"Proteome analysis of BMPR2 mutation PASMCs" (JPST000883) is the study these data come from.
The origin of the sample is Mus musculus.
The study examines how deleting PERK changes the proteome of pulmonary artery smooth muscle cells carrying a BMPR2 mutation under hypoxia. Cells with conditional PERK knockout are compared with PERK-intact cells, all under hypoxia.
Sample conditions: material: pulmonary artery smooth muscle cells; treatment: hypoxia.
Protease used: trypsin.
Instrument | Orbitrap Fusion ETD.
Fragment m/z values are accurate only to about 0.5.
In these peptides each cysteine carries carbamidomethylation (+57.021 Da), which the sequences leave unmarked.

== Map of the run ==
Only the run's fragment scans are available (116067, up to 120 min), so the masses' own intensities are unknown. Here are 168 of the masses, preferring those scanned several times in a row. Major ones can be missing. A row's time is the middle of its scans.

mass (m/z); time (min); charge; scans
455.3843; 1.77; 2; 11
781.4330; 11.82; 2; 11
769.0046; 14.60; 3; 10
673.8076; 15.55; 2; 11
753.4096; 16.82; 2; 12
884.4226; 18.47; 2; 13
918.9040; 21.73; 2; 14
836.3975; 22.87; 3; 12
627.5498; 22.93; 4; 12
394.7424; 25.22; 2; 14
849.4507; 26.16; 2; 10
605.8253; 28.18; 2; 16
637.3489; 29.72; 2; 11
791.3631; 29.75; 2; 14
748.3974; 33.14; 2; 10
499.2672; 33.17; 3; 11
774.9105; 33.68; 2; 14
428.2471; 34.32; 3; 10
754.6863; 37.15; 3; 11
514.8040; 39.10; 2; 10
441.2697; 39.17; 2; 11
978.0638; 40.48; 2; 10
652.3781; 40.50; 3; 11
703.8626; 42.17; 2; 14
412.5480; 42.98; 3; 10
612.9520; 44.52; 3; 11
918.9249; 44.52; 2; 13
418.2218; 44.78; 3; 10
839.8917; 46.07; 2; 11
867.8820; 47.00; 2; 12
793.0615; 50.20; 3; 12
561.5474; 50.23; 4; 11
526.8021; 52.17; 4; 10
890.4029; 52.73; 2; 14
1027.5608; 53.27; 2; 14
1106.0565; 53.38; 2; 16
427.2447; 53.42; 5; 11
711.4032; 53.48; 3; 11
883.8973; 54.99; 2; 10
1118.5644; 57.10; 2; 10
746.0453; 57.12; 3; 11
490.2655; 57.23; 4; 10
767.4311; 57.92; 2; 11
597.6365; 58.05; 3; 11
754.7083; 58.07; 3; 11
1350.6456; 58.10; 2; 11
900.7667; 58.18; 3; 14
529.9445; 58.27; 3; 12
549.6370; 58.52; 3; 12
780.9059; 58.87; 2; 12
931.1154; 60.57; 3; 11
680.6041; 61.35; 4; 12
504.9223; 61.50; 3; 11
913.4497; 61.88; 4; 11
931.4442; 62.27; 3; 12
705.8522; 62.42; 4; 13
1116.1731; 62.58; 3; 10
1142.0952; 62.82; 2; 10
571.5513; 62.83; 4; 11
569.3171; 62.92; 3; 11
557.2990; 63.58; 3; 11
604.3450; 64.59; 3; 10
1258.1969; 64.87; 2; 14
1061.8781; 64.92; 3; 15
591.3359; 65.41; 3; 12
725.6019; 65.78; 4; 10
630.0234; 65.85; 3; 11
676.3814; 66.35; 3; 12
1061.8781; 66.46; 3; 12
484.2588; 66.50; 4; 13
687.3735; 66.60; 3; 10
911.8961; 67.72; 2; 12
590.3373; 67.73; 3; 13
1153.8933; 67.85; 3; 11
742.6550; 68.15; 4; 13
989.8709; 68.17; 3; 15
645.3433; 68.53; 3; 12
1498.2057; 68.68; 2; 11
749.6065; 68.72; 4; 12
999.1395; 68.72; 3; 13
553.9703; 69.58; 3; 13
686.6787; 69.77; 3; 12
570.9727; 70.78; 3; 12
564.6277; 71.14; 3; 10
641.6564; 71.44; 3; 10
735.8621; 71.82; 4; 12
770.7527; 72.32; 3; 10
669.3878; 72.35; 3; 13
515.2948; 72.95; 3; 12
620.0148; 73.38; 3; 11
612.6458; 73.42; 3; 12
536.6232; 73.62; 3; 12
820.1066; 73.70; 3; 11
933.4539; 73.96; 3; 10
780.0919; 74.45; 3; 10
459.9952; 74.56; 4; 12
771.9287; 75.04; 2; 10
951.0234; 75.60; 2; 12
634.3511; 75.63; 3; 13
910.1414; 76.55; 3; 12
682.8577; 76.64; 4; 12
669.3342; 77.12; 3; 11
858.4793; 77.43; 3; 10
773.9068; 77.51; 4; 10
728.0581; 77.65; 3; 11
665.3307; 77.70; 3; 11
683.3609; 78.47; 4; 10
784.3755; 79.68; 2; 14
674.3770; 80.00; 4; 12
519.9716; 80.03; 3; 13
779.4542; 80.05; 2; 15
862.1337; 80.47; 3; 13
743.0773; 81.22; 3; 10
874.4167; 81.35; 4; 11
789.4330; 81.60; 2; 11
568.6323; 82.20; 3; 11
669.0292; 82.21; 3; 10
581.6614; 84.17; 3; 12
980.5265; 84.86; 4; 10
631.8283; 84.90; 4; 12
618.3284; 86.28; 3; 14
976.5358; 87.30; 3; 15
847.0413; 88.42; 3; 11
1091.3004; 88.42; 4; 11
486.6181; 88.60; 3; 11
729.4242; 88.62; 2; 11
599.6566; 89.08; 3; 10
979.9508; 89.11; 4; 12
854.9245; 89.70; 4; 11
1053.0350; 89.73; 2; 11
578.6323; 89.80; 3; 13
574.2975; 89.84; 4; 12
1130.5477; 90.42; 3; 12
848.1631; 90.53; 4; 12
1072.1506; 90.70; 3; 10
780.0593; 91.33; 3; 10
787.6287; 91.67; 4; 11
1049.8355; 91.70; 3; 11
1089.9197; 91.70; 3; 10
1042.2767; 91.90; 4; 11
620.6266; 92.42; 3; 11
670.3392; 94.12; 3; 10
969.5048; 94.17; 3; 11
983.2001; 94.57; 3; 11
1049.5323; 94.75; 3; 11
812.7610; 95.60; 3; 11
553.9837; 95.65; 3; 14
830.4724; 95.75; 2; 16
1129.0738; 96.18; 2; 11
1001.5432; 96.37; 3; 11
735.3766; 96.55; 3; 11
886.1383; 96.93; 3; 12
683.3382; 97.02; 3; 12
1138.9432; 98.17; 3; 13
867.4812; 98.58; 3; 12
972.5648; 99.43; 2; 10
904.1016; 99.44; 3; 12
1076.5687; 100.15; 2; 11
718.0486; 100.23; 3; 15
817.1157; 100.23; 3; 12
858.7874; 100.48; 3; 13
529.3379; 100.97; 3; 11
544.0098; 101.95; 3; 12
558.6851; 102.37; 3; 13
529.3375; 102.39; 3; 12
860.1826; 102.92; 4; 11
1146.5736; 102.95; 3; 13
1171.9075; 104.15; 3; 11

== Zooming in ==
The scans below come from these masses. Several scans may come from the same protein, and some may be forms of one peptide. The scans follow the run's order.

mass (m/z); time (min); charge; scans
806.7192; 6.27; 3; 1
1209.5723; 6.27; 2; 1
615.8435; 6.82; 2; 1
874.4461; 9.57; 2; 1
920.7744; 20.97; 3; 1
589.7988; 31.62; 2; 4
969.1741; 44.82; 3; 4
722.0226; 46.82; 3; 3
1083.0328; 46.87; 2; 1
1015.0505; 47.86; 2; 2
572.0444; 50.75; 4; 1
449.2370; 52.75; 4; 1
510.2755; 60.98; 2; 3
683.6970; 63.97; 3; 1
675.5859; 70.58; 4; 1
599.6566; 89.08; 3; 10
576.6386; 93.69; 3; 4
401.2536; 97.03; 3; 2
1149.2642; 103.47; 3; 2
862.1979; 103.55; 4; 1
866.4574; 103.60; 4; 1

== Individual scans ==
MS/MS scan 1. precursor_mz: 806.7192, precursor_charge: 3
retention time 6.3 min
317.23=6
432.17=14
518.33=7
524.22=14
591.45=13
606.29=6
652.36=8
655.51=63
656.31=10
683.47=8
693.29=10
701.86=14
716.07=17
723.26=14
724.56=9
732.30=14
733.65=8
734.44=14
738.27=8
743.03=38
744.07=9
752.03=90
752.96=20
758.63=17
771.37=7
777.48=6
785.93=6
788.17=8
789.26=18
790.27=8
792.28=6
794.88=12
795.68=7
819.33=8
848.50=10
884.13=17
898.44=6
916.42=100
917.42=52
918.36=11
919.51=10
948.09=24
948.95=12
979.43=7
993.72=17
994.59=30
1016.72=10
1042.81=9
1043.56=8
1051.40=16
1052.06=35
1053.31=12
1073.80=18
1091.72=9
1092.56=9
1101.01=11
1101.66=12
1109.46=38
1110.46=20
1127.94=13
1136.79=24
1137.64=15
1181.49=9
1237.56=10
Peak labels: y3 = 317.23; y4 = 432.17; b6 = 524.22; y13²⁺ = 591.45; b8 = 652.36; y14²⁺ = 655.51; b16²⁺ = 683.47; b9 = 723.26; y8 = 732.30; b17-H2O²⁺ = 743.03; b17²⁺ = 752.03; b10-H2O = 792.28; y9 = 819.33; y18²⁺ = 848.50; y19²⁺ = 884.13; y10-H2O = 898.44; y10 = 916.42; y10 iso1 = 917.42; y21²⁺ = 948.09; y22²⁺ = 1016.72; b24²⁺ = 1051.40; y11 = 1053.31; y24²⁺ = 1073.80; b25²⁺ = 1101.01; b13 = 1109.46; b13 iso1 = 1110.46; b26²⁺ = 1136.79; y13 = 1181.49; b14 = 1237.56
Proposed peptide: GSKGGHGAASPSDKGAHPSGGADDVAK 99%

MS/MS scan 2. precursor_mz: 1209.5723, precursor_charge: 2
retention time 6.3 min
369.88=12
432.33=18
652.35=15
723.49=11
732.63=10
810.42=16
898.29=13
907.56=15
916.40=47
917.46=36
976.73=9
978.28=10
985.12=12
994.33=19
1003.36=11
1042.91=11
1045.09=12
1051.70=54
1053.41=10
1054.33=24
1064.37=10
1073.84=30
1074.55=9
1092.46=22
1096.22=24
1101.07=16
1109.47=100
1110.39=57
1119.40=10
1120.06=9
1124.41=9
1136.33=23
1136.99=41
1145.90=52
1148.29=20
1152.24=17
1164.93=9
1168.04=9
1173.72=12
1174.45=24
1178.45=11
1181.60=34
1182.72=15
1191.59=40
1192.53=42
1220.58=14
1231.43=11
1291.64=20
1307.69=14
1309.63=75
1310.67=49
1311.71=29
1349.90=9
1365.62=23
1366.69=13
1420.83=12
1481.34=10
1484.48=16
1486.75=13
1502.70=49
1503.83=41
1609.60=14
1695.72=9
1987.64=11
Same neutral mass as scan 1, in a different charge state and at about the same time. The peaks in common include scan 1's b8, b13, b24²⁺, b25²⁺, y4, y10, y11 and y13.
Peak labels: y4 = 432.33; b8 = 652.35; b10 = 810.42; b11 = 907.56; y10 = 916.40; b12 = 994.33; y23²⁺ = 1045.09; b24²⁺ = 1051.70; y11 = 1053.41; b13-NH3 = 1092.46; b25²⁺ = 1101.07; b13 = 1109.47; b13 iso1 = 1110.39; y12 = 1124.41; y13 = 1181.60; y13 iso1 = 1182.72; b14-NH3 = 1220.58; y14-H2O = 1291.64; y14 = 1309.63; y14 iso1 = 1310.67; b16 = 1365.62; b16 iso1 = 1366.69; b17 = 1502.70; b17 iso1 = 1503.83; y18 = 1695.72
Proposed peptide: GSKGGHGAASPSDKGAHPSGGADDVAK 99%

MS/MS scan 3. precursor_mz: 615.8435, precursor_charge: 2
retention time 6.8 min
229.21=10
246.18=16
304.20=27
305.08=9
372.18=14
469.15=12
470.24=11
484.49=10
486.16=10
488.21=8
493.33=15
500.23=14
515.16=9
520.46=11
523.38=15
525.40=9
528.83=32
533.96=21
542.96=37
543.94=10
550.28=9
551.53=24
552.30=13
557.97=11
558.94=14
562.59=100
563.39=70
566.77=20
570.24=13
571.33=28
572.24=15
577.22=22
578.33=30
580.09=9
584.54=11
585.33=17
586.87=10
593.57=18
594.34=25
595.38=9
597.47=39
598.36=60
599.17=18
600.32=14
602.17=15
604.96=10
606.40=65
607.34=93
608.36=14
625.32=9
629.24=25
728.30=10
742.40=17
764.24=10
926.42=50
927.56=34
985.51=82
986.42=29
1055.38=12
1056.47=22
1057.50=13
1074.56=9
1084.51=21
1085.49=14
Peak labels: y2-NH3 = 229.21; y2 = 246.18; b3 = 372.18; b4 = 500.23; b9²⁺ = 542.96; y5 = 602.17; prec-H2O²⁺ = 606.40; b5 = 629.24; b6 = 742.40; b8 = 985.51; b8 iso1 = 986.42; y9 = 1074.56; b9 = 1084.51; b9 iso1 = 1085.49
Proposed peptide: RSQKEINEVK 99%

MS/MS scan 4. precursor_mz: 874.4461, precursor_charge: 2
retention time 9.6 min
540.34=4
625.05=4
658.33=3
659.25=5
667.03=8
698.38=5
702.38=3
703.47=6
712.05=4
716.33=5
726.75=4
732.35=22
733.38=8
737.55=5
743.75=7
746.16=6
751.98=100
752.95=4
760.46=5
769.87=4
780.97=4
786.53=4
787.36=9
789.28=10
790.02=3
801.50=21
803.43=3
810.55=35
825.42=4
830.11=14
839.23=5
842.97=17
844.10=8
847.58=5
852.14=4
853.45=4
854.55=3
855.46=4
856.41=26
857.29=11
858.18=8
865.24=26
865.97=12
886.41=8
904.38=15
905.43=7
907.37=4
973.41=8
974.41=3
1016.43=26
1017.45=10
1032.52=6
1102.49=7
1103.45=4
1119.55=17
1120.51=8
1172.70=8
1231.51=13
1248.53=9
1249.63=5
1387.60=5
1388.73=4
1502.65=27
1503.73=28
Peak labels: b7-H2O = 698.38; b7 = 716.33; y6 = 732.35; y6 iso1 = 733.38; b14²⁺ = 751.98; y14²⁺ = 789.28; b15²⁺ = 801.50; prec-H2O²⁺ = 865.24; y8-H2O = 886.41; y8 = 904.38; y8 iso1 = 905.43; b10 = 1016.43; b10 iso1 = 1017.45; y9 = 1032.52; y10-NH3 = 1102.49; y10-NH3 iso1 = 1103.45; y10 = 1119.55; y10 iso1 = 1120.51; y11-NH3 = 1231.51; y11 = 1248.53; y11 iso1 = 1249.63; b13 = 1387.60; b13 iso1 = 1388.73; b14 = 1502.65; b14 iso1 = 1503.73
Proposed peptide: VASLEESKGDRSQDVK 99%

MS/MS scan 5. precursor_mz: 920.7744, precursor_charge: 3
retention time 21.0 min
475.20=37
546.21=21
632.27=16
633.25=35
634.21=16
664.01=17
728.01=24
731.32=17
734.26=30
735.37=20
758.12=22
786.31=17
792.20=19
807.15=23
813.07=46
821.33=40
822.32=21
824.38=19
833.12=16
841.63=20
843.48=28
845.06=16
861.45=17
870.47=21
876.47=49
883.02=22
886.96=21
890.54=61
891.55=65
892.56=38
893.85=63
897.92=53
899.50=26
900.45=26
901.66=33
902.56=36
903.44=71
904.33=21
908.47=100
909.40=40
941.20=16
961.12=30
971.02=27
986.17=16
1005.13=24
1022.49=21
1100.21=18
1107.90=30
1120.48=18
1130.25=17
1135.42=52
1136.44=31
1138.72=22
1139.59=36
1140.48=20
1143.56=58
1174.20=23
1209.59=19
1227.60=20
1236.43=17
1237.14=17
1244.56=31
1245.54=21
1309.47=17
Peak labels: y4 = 475.20; y5 = 546.21; y6 = 633.25; y6 iso1 = 634.21; y7 = 734.26; b16²⁺ = 813.07; y8 = 821.33; b18-H2O²⁺ = 861.45; b18²⁺ = 870.47; y9 = 908.47; y9 iso1 = 909.40; b21-H2O²⁺ = 1005.13; b23²⁺ = 1107.90; y12 = 1135.42; y12 iso1 = 1136.44; y23²⁺ = 1138.72; b24²⁺ = 1143.56; y24²⁺ = 1174.20; y25²⁺ = 1209.59; b26-H2O²⁺ = 1227.60; b26²⁺ = 1236.43; b12 = 1309.47
Proposed peptide: VNEAAPEKPQ[Deamidated]EDSGTAGGISSTSASVNR 60%; or VNEAAPEKPQEDSGTAGGISSTSASVNR selected as M+1 10%; or VN[Deamidated]EAAPEKPQEDSGTAGGISSTSASVNR 10%

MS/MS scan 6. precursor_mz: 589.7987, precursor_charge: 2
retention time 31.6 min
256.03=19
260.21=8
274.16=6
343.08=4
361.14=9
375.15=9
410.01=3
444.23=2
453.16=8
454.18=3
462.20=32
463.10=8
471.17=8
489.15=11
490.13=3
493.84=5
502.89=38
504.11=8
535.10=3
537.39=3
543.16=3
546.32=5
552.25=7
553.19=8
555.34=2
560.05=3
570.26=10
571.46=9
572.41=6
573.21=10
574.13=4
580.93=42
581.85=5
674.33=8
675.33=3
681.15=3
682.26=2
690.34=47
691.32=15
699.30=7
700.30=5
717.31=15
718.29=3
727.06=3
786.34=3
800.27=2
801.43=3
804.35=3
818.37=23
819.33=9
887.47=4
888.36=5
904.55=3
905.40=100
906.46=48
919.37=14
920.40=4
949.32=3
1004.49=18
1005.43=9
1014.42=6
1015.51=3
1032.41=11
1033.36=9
Peak labels: b3-H2O = 256.03; y2 = 260.21; b3 = 274.16; b4-H2O = 343.08; b4 = 361.14; y3 = 375.15; y8²⁺ = 453.16; y4 = 462.20; y4 iso1 = 463.10; b5-H2O = 471.17; b5 = 489.15; b5 iso1 = 490.13; y9²⁺ = 502.89; y10²⁺ = 546.32; b6-H2O = 570.26; y5-H2O = 573.21; prec-H2O²⁺ = 580.93; y6 = 690.34; y6 iso1 = 691.32; b7-H2O = 699.30; b7 = 717.31; b7 iso1 = 718.29; b8-H2O = 786.34; y7-H2O = 800.27; y7-NH3 = 801.43; b8 = 804.35; y7 = 818.37; y7 iso1 = 819.33; y8-H2O = 887.47; y8-NH3 = 888.36; y8 = 905.40; y8 iso1 = 906.46; b9 = 919.37; b9 iso1 = 920.40; y9 = 1004.49; y9 iso1 = 1005.43; b10-H2O = 1014.42; b10 = 1032.41; b10 iso1 = 1033.36
Proposed peptide: SSVSQVESDLK 99%

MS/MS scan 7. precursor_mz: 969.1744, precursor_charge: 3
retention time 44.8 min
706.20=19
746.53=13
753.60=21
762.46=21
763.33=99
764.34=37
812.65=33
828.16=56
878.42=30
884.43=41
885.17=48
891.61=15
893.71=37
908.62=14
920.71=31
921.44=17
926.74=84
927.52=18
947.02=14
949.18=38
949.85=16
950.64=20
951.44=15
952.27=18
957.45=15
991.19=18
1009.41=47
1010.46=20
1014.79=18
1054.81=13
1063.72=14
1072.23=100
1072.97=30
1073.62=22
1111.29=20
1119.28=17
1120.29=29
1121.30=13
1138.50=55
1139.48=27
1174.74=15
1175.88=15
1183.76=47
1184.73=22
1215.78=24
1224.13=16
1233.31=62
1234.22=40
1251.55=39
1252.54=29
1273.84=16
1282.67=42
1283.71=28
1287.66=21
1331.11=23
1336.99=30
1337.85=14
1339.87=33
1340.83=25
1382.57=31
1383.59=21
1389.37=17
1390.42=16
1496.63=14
Peak labels: none
Proposed peptide: none found

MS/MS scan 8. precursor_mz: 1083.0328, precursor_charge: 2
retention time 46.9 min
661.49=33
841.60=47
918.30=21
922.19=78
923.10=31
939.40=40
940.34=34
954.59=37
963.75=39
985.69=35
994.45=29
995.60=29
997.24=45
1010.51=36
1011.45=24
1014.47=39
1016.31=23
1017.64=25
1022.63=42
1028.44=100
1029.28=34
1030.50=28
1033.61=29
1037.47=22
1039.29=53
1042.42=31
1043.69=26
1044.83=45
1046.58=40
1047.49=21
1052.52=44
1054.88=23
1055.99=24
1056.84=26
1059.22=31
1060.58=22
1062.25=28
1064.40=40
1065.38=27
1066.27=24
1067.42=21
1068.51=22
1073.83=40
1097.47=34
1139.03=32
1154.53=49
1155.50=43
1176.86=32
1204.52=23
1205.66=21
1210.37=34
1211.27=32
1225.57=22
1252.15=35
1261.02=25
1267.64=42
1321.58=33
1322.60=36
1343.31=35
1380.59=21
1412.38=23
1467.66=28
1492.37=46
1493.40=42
Peak labels: y7 = 939.40; y16²⁺ = 963.75; b17²⁺ = 995.60; b9 = 1010.51; b9 iso1 = 1011.45; prec-H2O²⁺ = 1073.83; b10 = 1097.47; y9 = 1154.53; y9 iso1 = 1155.50; b11 = 1225.57; y10 = 1267.64; y11 = 1380.59; y12 = 1467.66
Proposed peptide: HTESLESLLSKSQEYEQR selected as M+1 99%

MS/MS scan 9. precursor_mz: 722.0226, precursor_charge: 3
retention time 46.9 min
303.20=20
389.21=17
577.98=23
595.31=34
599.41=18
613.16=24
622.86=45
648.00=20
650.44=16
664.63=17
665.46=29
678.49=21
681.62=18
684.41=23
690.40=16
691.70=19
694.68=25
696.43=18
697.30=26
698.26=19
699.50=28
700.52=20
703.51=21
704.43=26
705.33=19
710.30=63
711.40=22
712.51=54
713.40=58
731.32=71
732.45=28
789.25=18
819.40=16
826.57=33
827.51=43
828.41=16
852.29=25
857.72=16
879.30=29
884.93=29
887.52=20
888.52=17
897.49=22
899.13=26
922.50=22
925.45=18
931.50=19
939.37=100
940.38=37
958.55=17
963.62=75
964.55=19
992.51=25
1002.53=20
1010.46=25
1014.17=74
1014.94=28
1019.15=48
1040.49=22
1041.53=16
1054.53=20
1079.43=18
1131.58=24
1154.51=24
Peak labels: y2 = 303.20; y9²⁺ = 577.98; y4 = 595.31; b6 = 697.30; y6 = 852.29; b8 = 897.49; y15²⁺ = 899.13; b16²⁺ = 931.50; y7 = 939.37; y7 iso1 = 940.38; y16²⁺ = 963.62; b9-H2O = 992.51; b9 = 1010.46; y17²⁺ = 1014.17; y9 = 1154.51
Proposed peptide: HTESLESLLSKSQEYEQR 99%

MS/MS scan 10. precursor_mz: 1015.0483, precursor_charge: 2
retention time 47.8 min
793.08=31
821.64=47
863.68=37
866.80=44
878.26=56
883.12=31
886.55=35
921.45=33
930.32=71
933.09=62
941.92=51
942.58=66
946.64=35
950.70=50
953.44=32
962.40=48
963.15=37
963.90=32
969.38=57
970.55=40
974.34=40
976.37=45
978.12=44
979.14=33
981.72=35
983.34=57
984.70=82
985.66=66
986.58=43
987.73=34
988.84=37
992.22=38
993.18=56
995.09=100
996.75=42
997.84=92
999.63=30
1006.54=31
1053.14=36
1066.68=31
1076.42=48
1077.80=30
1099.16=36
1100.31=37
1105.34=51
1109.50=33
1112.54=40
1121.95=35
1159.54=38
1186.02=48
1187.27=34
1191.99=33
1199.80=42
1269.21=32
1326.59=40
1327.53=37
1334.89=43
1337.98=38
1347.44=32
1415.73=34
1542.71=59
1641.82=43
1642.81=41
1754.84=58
Peak labels: y10 = 1199.80; b12 = 1326.59; b12 iso1 = 1327.53; y12 = 1415.73; b14 = 1542.71; b15 = 1641.82; b15 iso1 = 1642.81; b16 = 1754.84
Proposed peptide: AVKEGESELNRISEVLQK 99%

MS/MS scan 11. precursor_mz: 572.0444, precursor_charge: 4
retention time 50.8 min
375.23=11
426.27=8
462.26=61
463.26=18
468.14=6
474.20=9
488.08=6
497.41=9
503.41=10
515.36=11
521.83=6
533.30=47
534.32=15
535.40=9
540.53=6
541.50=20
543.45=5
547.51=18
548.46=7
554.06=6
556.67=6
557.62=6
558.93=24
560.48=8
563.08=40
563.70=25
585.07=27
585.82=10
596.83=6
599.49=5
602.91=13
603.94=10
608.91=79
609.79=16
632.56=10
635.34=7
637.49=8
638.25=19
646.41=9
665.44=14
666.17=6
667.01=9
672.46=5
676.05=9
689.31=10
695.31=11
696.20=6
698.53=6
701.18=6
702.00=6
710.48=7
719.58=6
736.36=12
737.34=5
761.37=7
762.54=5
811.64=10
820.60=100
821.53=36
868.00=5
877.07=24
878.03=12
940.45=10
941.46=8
Peak labels: y3 = 375.23; y4 = 462.26; y4 iso1 = 463.26; y5-H2O = 515.36; y5 = 533.30; y5 iso1 = 534.32; b10²⁺ = 547.51; y12²⁺ = 596.83; b12²⁺ = 632.56; y6 = 646.41; b13-H2O²⁺ = 667.01; b13²⁺ = 676.05; b14²⁺ = 719.58; y7 = 761.37; b16²⁺ = 820.60; b17²⁺ = 877.07
Proposed peptide: LAMLQEHVGNLGSSSDLASTVR 99%

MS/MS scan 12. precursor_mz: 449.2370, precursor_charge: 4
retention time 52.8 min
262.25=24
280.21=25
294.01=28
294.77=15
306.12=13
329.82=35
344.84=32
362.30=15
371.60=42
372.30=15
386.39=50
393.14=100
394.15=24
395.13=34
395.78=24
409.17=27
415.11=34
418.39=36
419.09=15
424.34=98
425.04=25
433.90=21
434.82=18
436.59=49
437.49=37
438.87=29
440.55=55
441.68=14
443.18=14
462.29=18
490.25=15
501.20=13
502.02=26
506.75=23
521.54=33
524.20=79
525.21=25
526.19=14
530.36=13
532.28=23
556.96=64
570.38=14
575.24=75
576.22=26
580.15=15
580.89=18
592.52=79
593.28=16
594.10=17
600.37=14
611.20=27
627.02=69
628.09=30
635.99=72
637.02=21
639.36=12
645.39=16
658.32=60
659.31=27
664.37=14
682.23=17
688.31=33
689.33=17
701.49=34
Peak labels: y2 = 262.25; y3 = 393.14; y3 iso1 = 394.15; b8²⁺ = 443.18; y4 = 524.20; y4 iso1 = 525.21; b10²⁺ = 556.96; b11²⁺ = 592.52; y5 = 611.20; b12²⁺ = 635.99; y6 = 682.23; b13²⁺ = 701.49
Proposed peptide: TLKDAVKEVQASMMSR 90%

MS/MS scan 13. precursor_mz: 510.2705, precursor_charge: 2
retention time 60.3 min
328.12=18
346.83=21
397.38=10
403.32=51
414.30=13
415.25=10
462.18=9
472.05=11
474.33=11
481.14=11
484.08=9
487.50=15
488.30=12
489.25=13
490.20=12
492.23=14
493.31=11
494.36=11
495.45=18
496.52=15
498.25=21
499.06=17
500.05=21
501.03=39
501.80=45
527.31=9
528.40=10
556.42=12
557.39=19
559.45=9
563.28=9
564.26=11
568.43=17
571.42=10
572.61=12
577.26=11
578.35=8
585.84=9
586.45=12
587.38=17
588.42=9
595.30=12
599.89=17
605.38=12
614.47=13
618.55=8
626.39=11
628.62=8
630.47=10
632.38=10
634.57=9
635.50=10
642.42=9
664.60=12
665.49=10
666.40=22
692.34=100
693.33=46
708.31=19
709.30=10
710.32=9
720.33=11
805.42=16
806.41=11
Peak labels: b3 = 328.12; y6²⁺ = 403.32; prec-H2O²⁺ = 501.03; y4 = 595.30; y5 = 692.34; y5 iso1 = 693.33; y6 = 805.42; y6 iso1 = 806.41
Proposed peptide: VDLPCFLR 90%

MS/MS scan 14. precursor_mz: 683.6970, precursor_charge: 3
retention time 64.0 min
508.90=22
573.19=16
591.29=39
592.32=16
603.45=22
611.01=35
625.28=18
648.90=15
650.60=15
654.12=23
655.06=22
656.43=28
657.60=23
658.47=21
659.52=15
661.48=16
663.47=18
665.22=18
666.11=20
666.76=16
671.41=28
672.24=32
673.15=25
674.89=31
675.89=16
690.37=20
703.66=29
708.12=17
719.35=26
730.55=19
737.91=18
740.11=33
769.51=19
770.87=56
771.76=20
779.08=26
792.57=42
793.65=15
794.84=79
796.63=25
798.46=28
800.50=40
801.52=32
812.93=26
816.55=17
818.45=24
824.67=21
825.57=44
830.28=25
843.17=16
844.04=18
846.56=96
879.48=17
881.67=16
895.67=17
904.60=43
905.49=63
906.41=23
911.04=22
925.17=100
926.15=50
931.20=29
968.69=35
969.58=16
Relative to scan 6, the neutral mass is about 870.49 Da heavier. The peaks in common include that scan's y6, y7 and y8.
Peak labels: y5 = 591.29; y5 iso1 = 592.32; y12²⁺ = 654.12; y6 = 690.37; b15²⁺ = 794.84; y7 = 818.45; y16²⁺ = 881.67; b17²⁺ = 895.67; y8 = 905.49; y8 iso1 = 906.41; y17²⁺ = 925.17; y18²⁺ = 968.69
Proposed peptide: LSSLDNLKSSVSQVESDLK 99%

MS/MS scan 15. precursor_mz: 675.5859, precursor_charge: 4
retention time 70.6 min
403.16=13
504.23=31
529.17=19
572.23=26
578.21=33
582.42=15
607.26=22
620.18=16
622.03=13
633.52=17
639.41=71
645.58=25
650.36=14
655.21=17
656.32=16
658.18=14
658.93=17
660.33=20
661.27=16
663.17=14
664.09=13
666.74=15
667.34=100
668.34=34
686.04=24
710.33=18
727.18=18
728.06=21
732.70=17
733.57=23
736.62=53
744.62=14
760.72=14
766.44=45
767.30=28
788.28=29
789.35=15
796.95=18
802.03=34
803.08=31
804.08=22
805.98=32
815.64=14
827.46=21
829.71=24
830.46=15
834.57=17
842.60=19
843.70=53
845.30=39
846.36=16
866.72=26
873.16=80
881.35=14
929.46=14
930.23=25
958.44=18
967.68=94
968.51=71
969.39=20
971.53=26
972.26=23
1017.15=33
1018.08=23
Peak labels: y3 = 403.16; y4 = 504.23; b15³⁺ = 578.21; b11²⁺ = 622.03; y5-NH3 = 650.36; y5 = 667.34; y5 iso1 = 668.34; b12²⁺ = 686.04; b13²⁺ = 736.62; y6 = 766.44; y6 iso1 = 767.30; b14²⁺ = 802.03; b7 = 827.46; y14²⁺ = 829.71; b15²⁺ = 866.72; y15²⁺ = 873.16; y7 = 881.35; b17²⁺ = 967.68; b18²⁺ = 1017.15
Proposed peptide: ERDIEALKSSLQTMESDVYTEVR 99%

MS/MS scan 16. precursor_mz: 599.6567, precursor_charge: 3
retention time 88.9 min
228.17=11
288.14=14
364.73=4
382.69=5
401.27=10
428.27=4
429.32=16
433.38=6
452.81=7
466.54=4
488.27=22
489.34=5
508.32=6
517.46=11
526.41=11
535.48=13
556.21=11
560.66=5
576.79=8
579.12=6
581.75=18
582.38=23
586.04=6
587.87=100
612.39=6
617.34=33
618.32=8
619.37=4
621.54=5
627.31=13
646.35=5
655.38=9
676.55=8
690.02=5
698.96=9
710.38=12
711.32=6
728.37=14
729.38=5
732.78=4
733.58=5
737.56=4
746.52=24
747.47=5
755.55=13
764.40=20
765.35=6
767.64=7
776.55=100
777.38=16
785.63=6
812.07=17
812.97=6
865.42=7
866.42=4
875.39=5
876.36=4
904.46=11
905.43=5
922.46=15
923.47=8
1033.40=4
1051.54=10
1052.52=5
Peak labels: b2 = 228.17; y2 = 288.14; y6²⁺ = 382.69; y3 = 401.27; b4 = 428.27; b8-H2O²⁺ = 429.32; y4 = 488.27; y4 iso1 = 489.34; b10²⁺ = 517.46; y9-H2O²⁺ = 526.41; y9²⁺ = 535.48; b5 = 556.21; b11-H2O²⁺ = 581.75; y5 = 617.34; y5 iso1 = 618.32; y11²⁺ = 621.54; b6 = 627.31; b12²⁺ = 655.38; y12-H2O²⁺ = 676.55; b13²⁺ = 698.96; b7-H2O = 710.38; b7 = 728.37; b7 iso1 = 729.38; b14²⁺ = 755.55; y6 = 764.40; y6 iso1 = 765.35; y14-H2O²⁺ = 776.55; y14²⁺ = 785.63; b15²⁺ = 812.07; y7 = 865.42; y7 iso1 = 866.42; b8 = 875.39; b8 iso1 = 876.36; y8-H2O or a9 = 904.46; y8 = 922.46; y8 iso1 = 923.47; y9-H2O = 1051.54
Proposed peptide: VQSLQATFGTFESLLR 99%

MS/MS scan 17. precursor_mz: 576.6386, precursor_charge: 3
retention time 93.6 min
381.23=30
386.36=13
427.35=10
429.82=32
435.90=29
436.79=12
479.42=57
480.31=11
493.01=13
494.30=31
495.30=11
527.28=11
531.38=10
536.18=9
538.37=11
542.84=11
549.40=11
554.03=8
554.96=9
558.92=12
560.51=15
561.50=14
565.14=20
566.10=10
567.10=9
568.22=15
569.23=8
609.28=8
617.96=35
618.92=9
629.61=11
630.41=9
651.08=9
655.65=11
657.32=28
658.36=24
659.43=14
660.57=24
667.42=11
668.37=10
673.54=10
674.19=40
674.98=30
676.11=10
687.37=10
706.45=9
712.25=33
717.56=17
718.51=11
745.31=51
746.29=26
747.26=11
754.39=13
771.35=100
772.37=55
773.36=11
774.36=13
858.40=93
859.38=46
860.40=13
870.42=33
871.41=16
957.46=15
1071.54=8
Peak labels: y3 = 381.23; b8²⁺ = 429.82; y7²⁺ = 435.90; b9²⁺ = 479.42; y4 = 494.30; y4 iso1 = 495.30; b5 or b10-H2O²⁺ = 527.28; b10²⁺ = 536.18; b11²⁺ = 617.96; y11²⁺ = 651.08; y5 = 657.32; b6 or b12²⁺ = 674.19; b7 = 745.31; b7 iso1 = 746.29; y6-NH3 = 754.39; y6 = 771.35; y6 iso1 = 772.37; b8 = 858.40; b8 iso1 = 859.38; y7 = 870.42; y7 iso1 = 871.41; b9 = 957.46; b10 = 1071.54
Proposed peptide: DPNTVFALVNYISFK 99%

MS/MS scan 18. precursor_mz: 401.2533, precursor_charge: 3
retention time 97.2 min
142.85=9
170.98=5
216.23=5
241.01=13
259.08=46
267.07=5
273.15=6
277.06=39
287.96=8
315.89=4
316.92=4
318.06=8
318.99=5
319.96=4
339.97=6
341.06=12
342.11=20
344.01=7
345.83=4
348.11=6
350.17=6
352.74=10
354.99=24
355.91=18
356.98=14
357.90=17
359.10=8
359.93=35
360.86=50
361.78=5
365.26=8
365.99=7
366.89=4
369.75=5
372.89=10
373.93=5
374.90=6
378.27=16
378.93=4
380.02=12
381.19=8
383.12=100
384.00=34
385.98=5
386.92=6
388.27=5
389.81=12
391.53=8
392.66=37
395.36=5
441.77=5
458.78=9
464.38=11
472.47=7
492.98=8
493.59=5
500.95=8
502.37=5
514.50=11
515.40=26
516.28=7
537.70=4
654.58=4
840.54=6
Peak labels: b2 = 170.98; b5²⁺ = 259.08; b10²⁺ = 514.50
Proposed peptide: IGITMKAKLAR 50%

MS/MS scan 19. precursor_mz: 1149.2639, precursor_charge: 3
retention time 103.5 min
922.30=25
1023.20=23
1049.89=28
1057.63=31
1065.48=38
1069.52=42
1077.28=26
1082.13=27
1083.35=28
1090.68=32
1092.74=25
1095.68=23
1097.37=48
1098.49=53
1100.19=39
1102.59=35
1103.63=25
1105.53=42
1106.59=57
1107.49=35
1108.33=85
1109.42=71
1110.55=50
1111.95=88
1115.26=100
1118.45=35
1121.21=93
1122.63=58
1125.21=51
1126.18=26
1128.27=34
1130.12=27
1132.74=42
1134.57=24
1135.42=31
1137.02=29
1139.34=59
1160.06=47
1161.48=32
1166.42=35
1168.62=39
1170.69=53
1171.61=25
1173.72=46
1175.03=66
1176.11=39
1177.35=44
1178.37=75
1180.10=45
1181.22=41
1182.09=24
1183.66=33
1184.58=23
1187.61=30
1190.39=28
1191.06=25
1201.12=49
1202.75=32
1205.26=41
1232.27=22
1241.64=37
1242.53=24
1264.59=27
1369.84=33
Peak labels: y8 or y25³⁺ = 922.30; y9 = 1069.52; y10 = 1170.69; y10 iso1 = 1171.61; y11 = 1241.64; y11 iso1 = 1242.53; b12 = 1264.59; y12 = 1369.84
Proposed peptide: [Gln->pyro-Glu]-QRDELGQGLQGVEQKVQSLQATFGTFESLLR 60%

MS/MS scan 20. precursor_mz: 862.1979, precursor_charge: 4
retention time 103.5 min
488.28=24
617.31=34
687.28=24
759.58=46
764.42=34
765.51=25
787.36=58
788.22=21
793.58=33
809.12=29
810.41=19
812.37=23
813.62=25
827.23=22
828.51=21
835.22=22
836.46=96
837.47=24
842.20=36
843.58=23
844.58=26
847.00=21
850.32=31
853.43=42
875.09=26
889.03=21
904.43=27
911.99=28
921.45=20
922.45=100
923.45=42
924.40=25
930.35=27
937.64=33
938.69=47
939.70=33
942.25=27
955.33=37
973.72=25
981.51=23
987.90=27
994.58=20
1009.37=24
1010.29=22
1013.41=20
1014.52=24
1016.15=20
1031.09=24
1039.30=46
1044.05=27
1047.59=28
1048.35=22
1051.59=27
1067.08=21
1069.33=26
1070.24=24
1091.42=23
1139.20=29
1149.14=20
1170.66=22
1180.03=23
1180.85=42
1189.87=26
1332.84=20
Against scan 16, this peptide measures about 1648.81 Da heavier. Shared peaks include that scan's y4, y5, y6 and y8.
Peak labels: y4 = 488.28; y5 = 617.31; b21³⁺ = 759.58; y6 = 764.42; b7 = 810.41; b23³⁺ = 842.20; b8-NH3 = 850.32; b16²⁺ = 875.09; y8-H2O = 904.43; y8 = 922.45; y8 iso1 = 923.45; b19²⁺ = 1039.30; y9-H2O = 1051.59; y9 = 1069.33; y10 = 1170.66; b25-H2O²⁺ = 1332.84
Proposed peptide: [Gln->pyro-Glu]-QRDELGQGLQGVEQKVQSLQATFGTFESLLR 90%

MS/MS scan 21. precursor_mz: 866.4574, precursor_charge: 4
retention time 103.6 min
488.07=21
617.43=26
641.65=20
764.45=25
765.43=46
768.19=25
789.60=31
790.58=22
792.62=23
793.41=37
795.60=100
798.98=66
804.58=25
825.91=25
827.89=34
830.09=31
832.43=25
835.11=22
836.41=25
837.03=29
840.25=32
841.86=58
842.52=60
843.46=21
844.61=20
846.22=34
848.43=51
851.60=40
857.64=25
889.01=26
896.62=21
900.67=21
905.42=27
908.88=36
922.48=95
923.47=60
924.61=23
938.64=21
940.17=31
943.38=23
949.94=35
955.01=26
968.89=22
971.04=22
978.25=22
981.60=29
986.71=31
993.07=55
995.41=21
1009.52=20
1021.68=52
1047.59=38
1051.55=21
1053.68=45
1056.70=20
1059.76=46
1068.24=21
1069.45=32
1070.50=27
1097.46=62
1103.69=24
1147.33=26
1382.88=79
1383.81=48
Compared with scan 20, the neutral mass is about 17.04 Da heavier. Shared peaks include that scan's y4, y5, y6, y8 and y9. Shifted by that mass, divided by the ion's charge: that scan's b19²⁺ to 1047.59, b21³⁺ to 765.43.
Peak labels: y4 = 488.07; y5 = 617.43; b12²⁺ = 641.65; y6 = 764.45; b21³⁺ = 765.43; b22³⁺ = 798.98; b25³⁺ = 900.67; y8-NH3 = 905.42; y8 = 922.48; y8 iso1 = 923.47; b17-H2O²⁺ = 938.64; b28³⁺ = 1021.68; b19²⁺ = 1047.59; y9-H2O = 1051.55; y9 = 1069.45; y9 iso1 = 1070.50; b21²⁺ = 1147.33; y25²⁺ = 1382.88
Proposed peptide: QRDELGQGLQGVEQKVQSLQATFGTFESLLR 90%

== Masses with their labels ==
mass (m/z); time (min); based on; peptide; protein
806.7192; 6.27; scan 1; GSKGGHGAASPSDKGAHPSGGADDVAK; Ckap4
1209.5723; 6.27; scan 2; GSKGGHGAASPSDKGAHPSGGADDVAK; Ckap4
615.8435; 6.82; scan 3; RSQKEINEVK; Ckap4
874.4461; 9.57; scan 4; VASLEESKGDRSQDVK; Ckap4
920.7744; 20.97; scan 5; VNEAAPEKPQ[Deamidated]EDSGTAGGISSTSASVNR (uncertain); Ubr4, if the peptide is right
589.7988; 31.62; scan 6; SSVSQVESDLK; Ckap4
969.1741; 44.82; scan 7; unknown; -
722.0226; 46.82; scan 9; HTESLESLLSKSQEYEQR; Ckap4
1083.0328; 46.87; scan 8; HTESLESLLSKSQEYEQR selected as M+1; Ckap4
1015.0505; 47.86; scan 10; AVKEGESELNRISEVLQK; Ckap4
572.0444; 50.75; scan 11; LAMLQEHVGNLGSSSDLASTVR; Ckap4
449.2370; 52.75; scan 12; TLKDAVKEVQASMMSR; Ckap4
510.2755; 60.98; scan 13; VDLPCFLR; Lrrc32
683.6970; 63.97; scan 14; LSSLDNLKSSVSQVESDLK; Ckap4
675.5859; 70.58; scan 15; ERDIEALKSSLQTMESDVYTEVR; Ckap4
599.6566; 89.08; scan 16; VQSLQATFGTFESLLR; Ckap4
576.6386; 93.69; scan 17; DPNTVFALVNYISFK; SERPINA1 of Bos taurus, a contaminant
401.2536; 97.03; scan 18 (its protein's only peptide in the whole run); IGITMKAKLAR (uncertain); Gpatch4, if the peptide is right (rests on one peptide)
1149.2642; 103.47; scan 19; [Gln->pyro-Glu]-QRDELGQGLQGVEQKVQSLQATFGTFESLLR (uncertain); Ckap4, if the peptide is right
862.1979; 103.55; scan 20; [Gln->pyro-Glu]-QRDELGQGLQGVEQKVQSLQATFGTFESLLR; Ckap4
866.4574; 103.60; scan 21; QRDELGQGLQGVEQKVQSLQATFGTFESLLR; Ckap4

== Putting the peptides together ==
- Scans 1, 2, 3, 4, 6, 8, 9, 10, 11, 12, 14, 15, 16, 20 and 21: 12 peptides of Cytoskeleton-associated protein 4 (Ckap4, Q8BMK4). These scans cover residues 8-34, 126-156, 168-185, 240-249, 252-306, 410-449 and 506-524 of its 575 residues. Scan 19 may belong here too.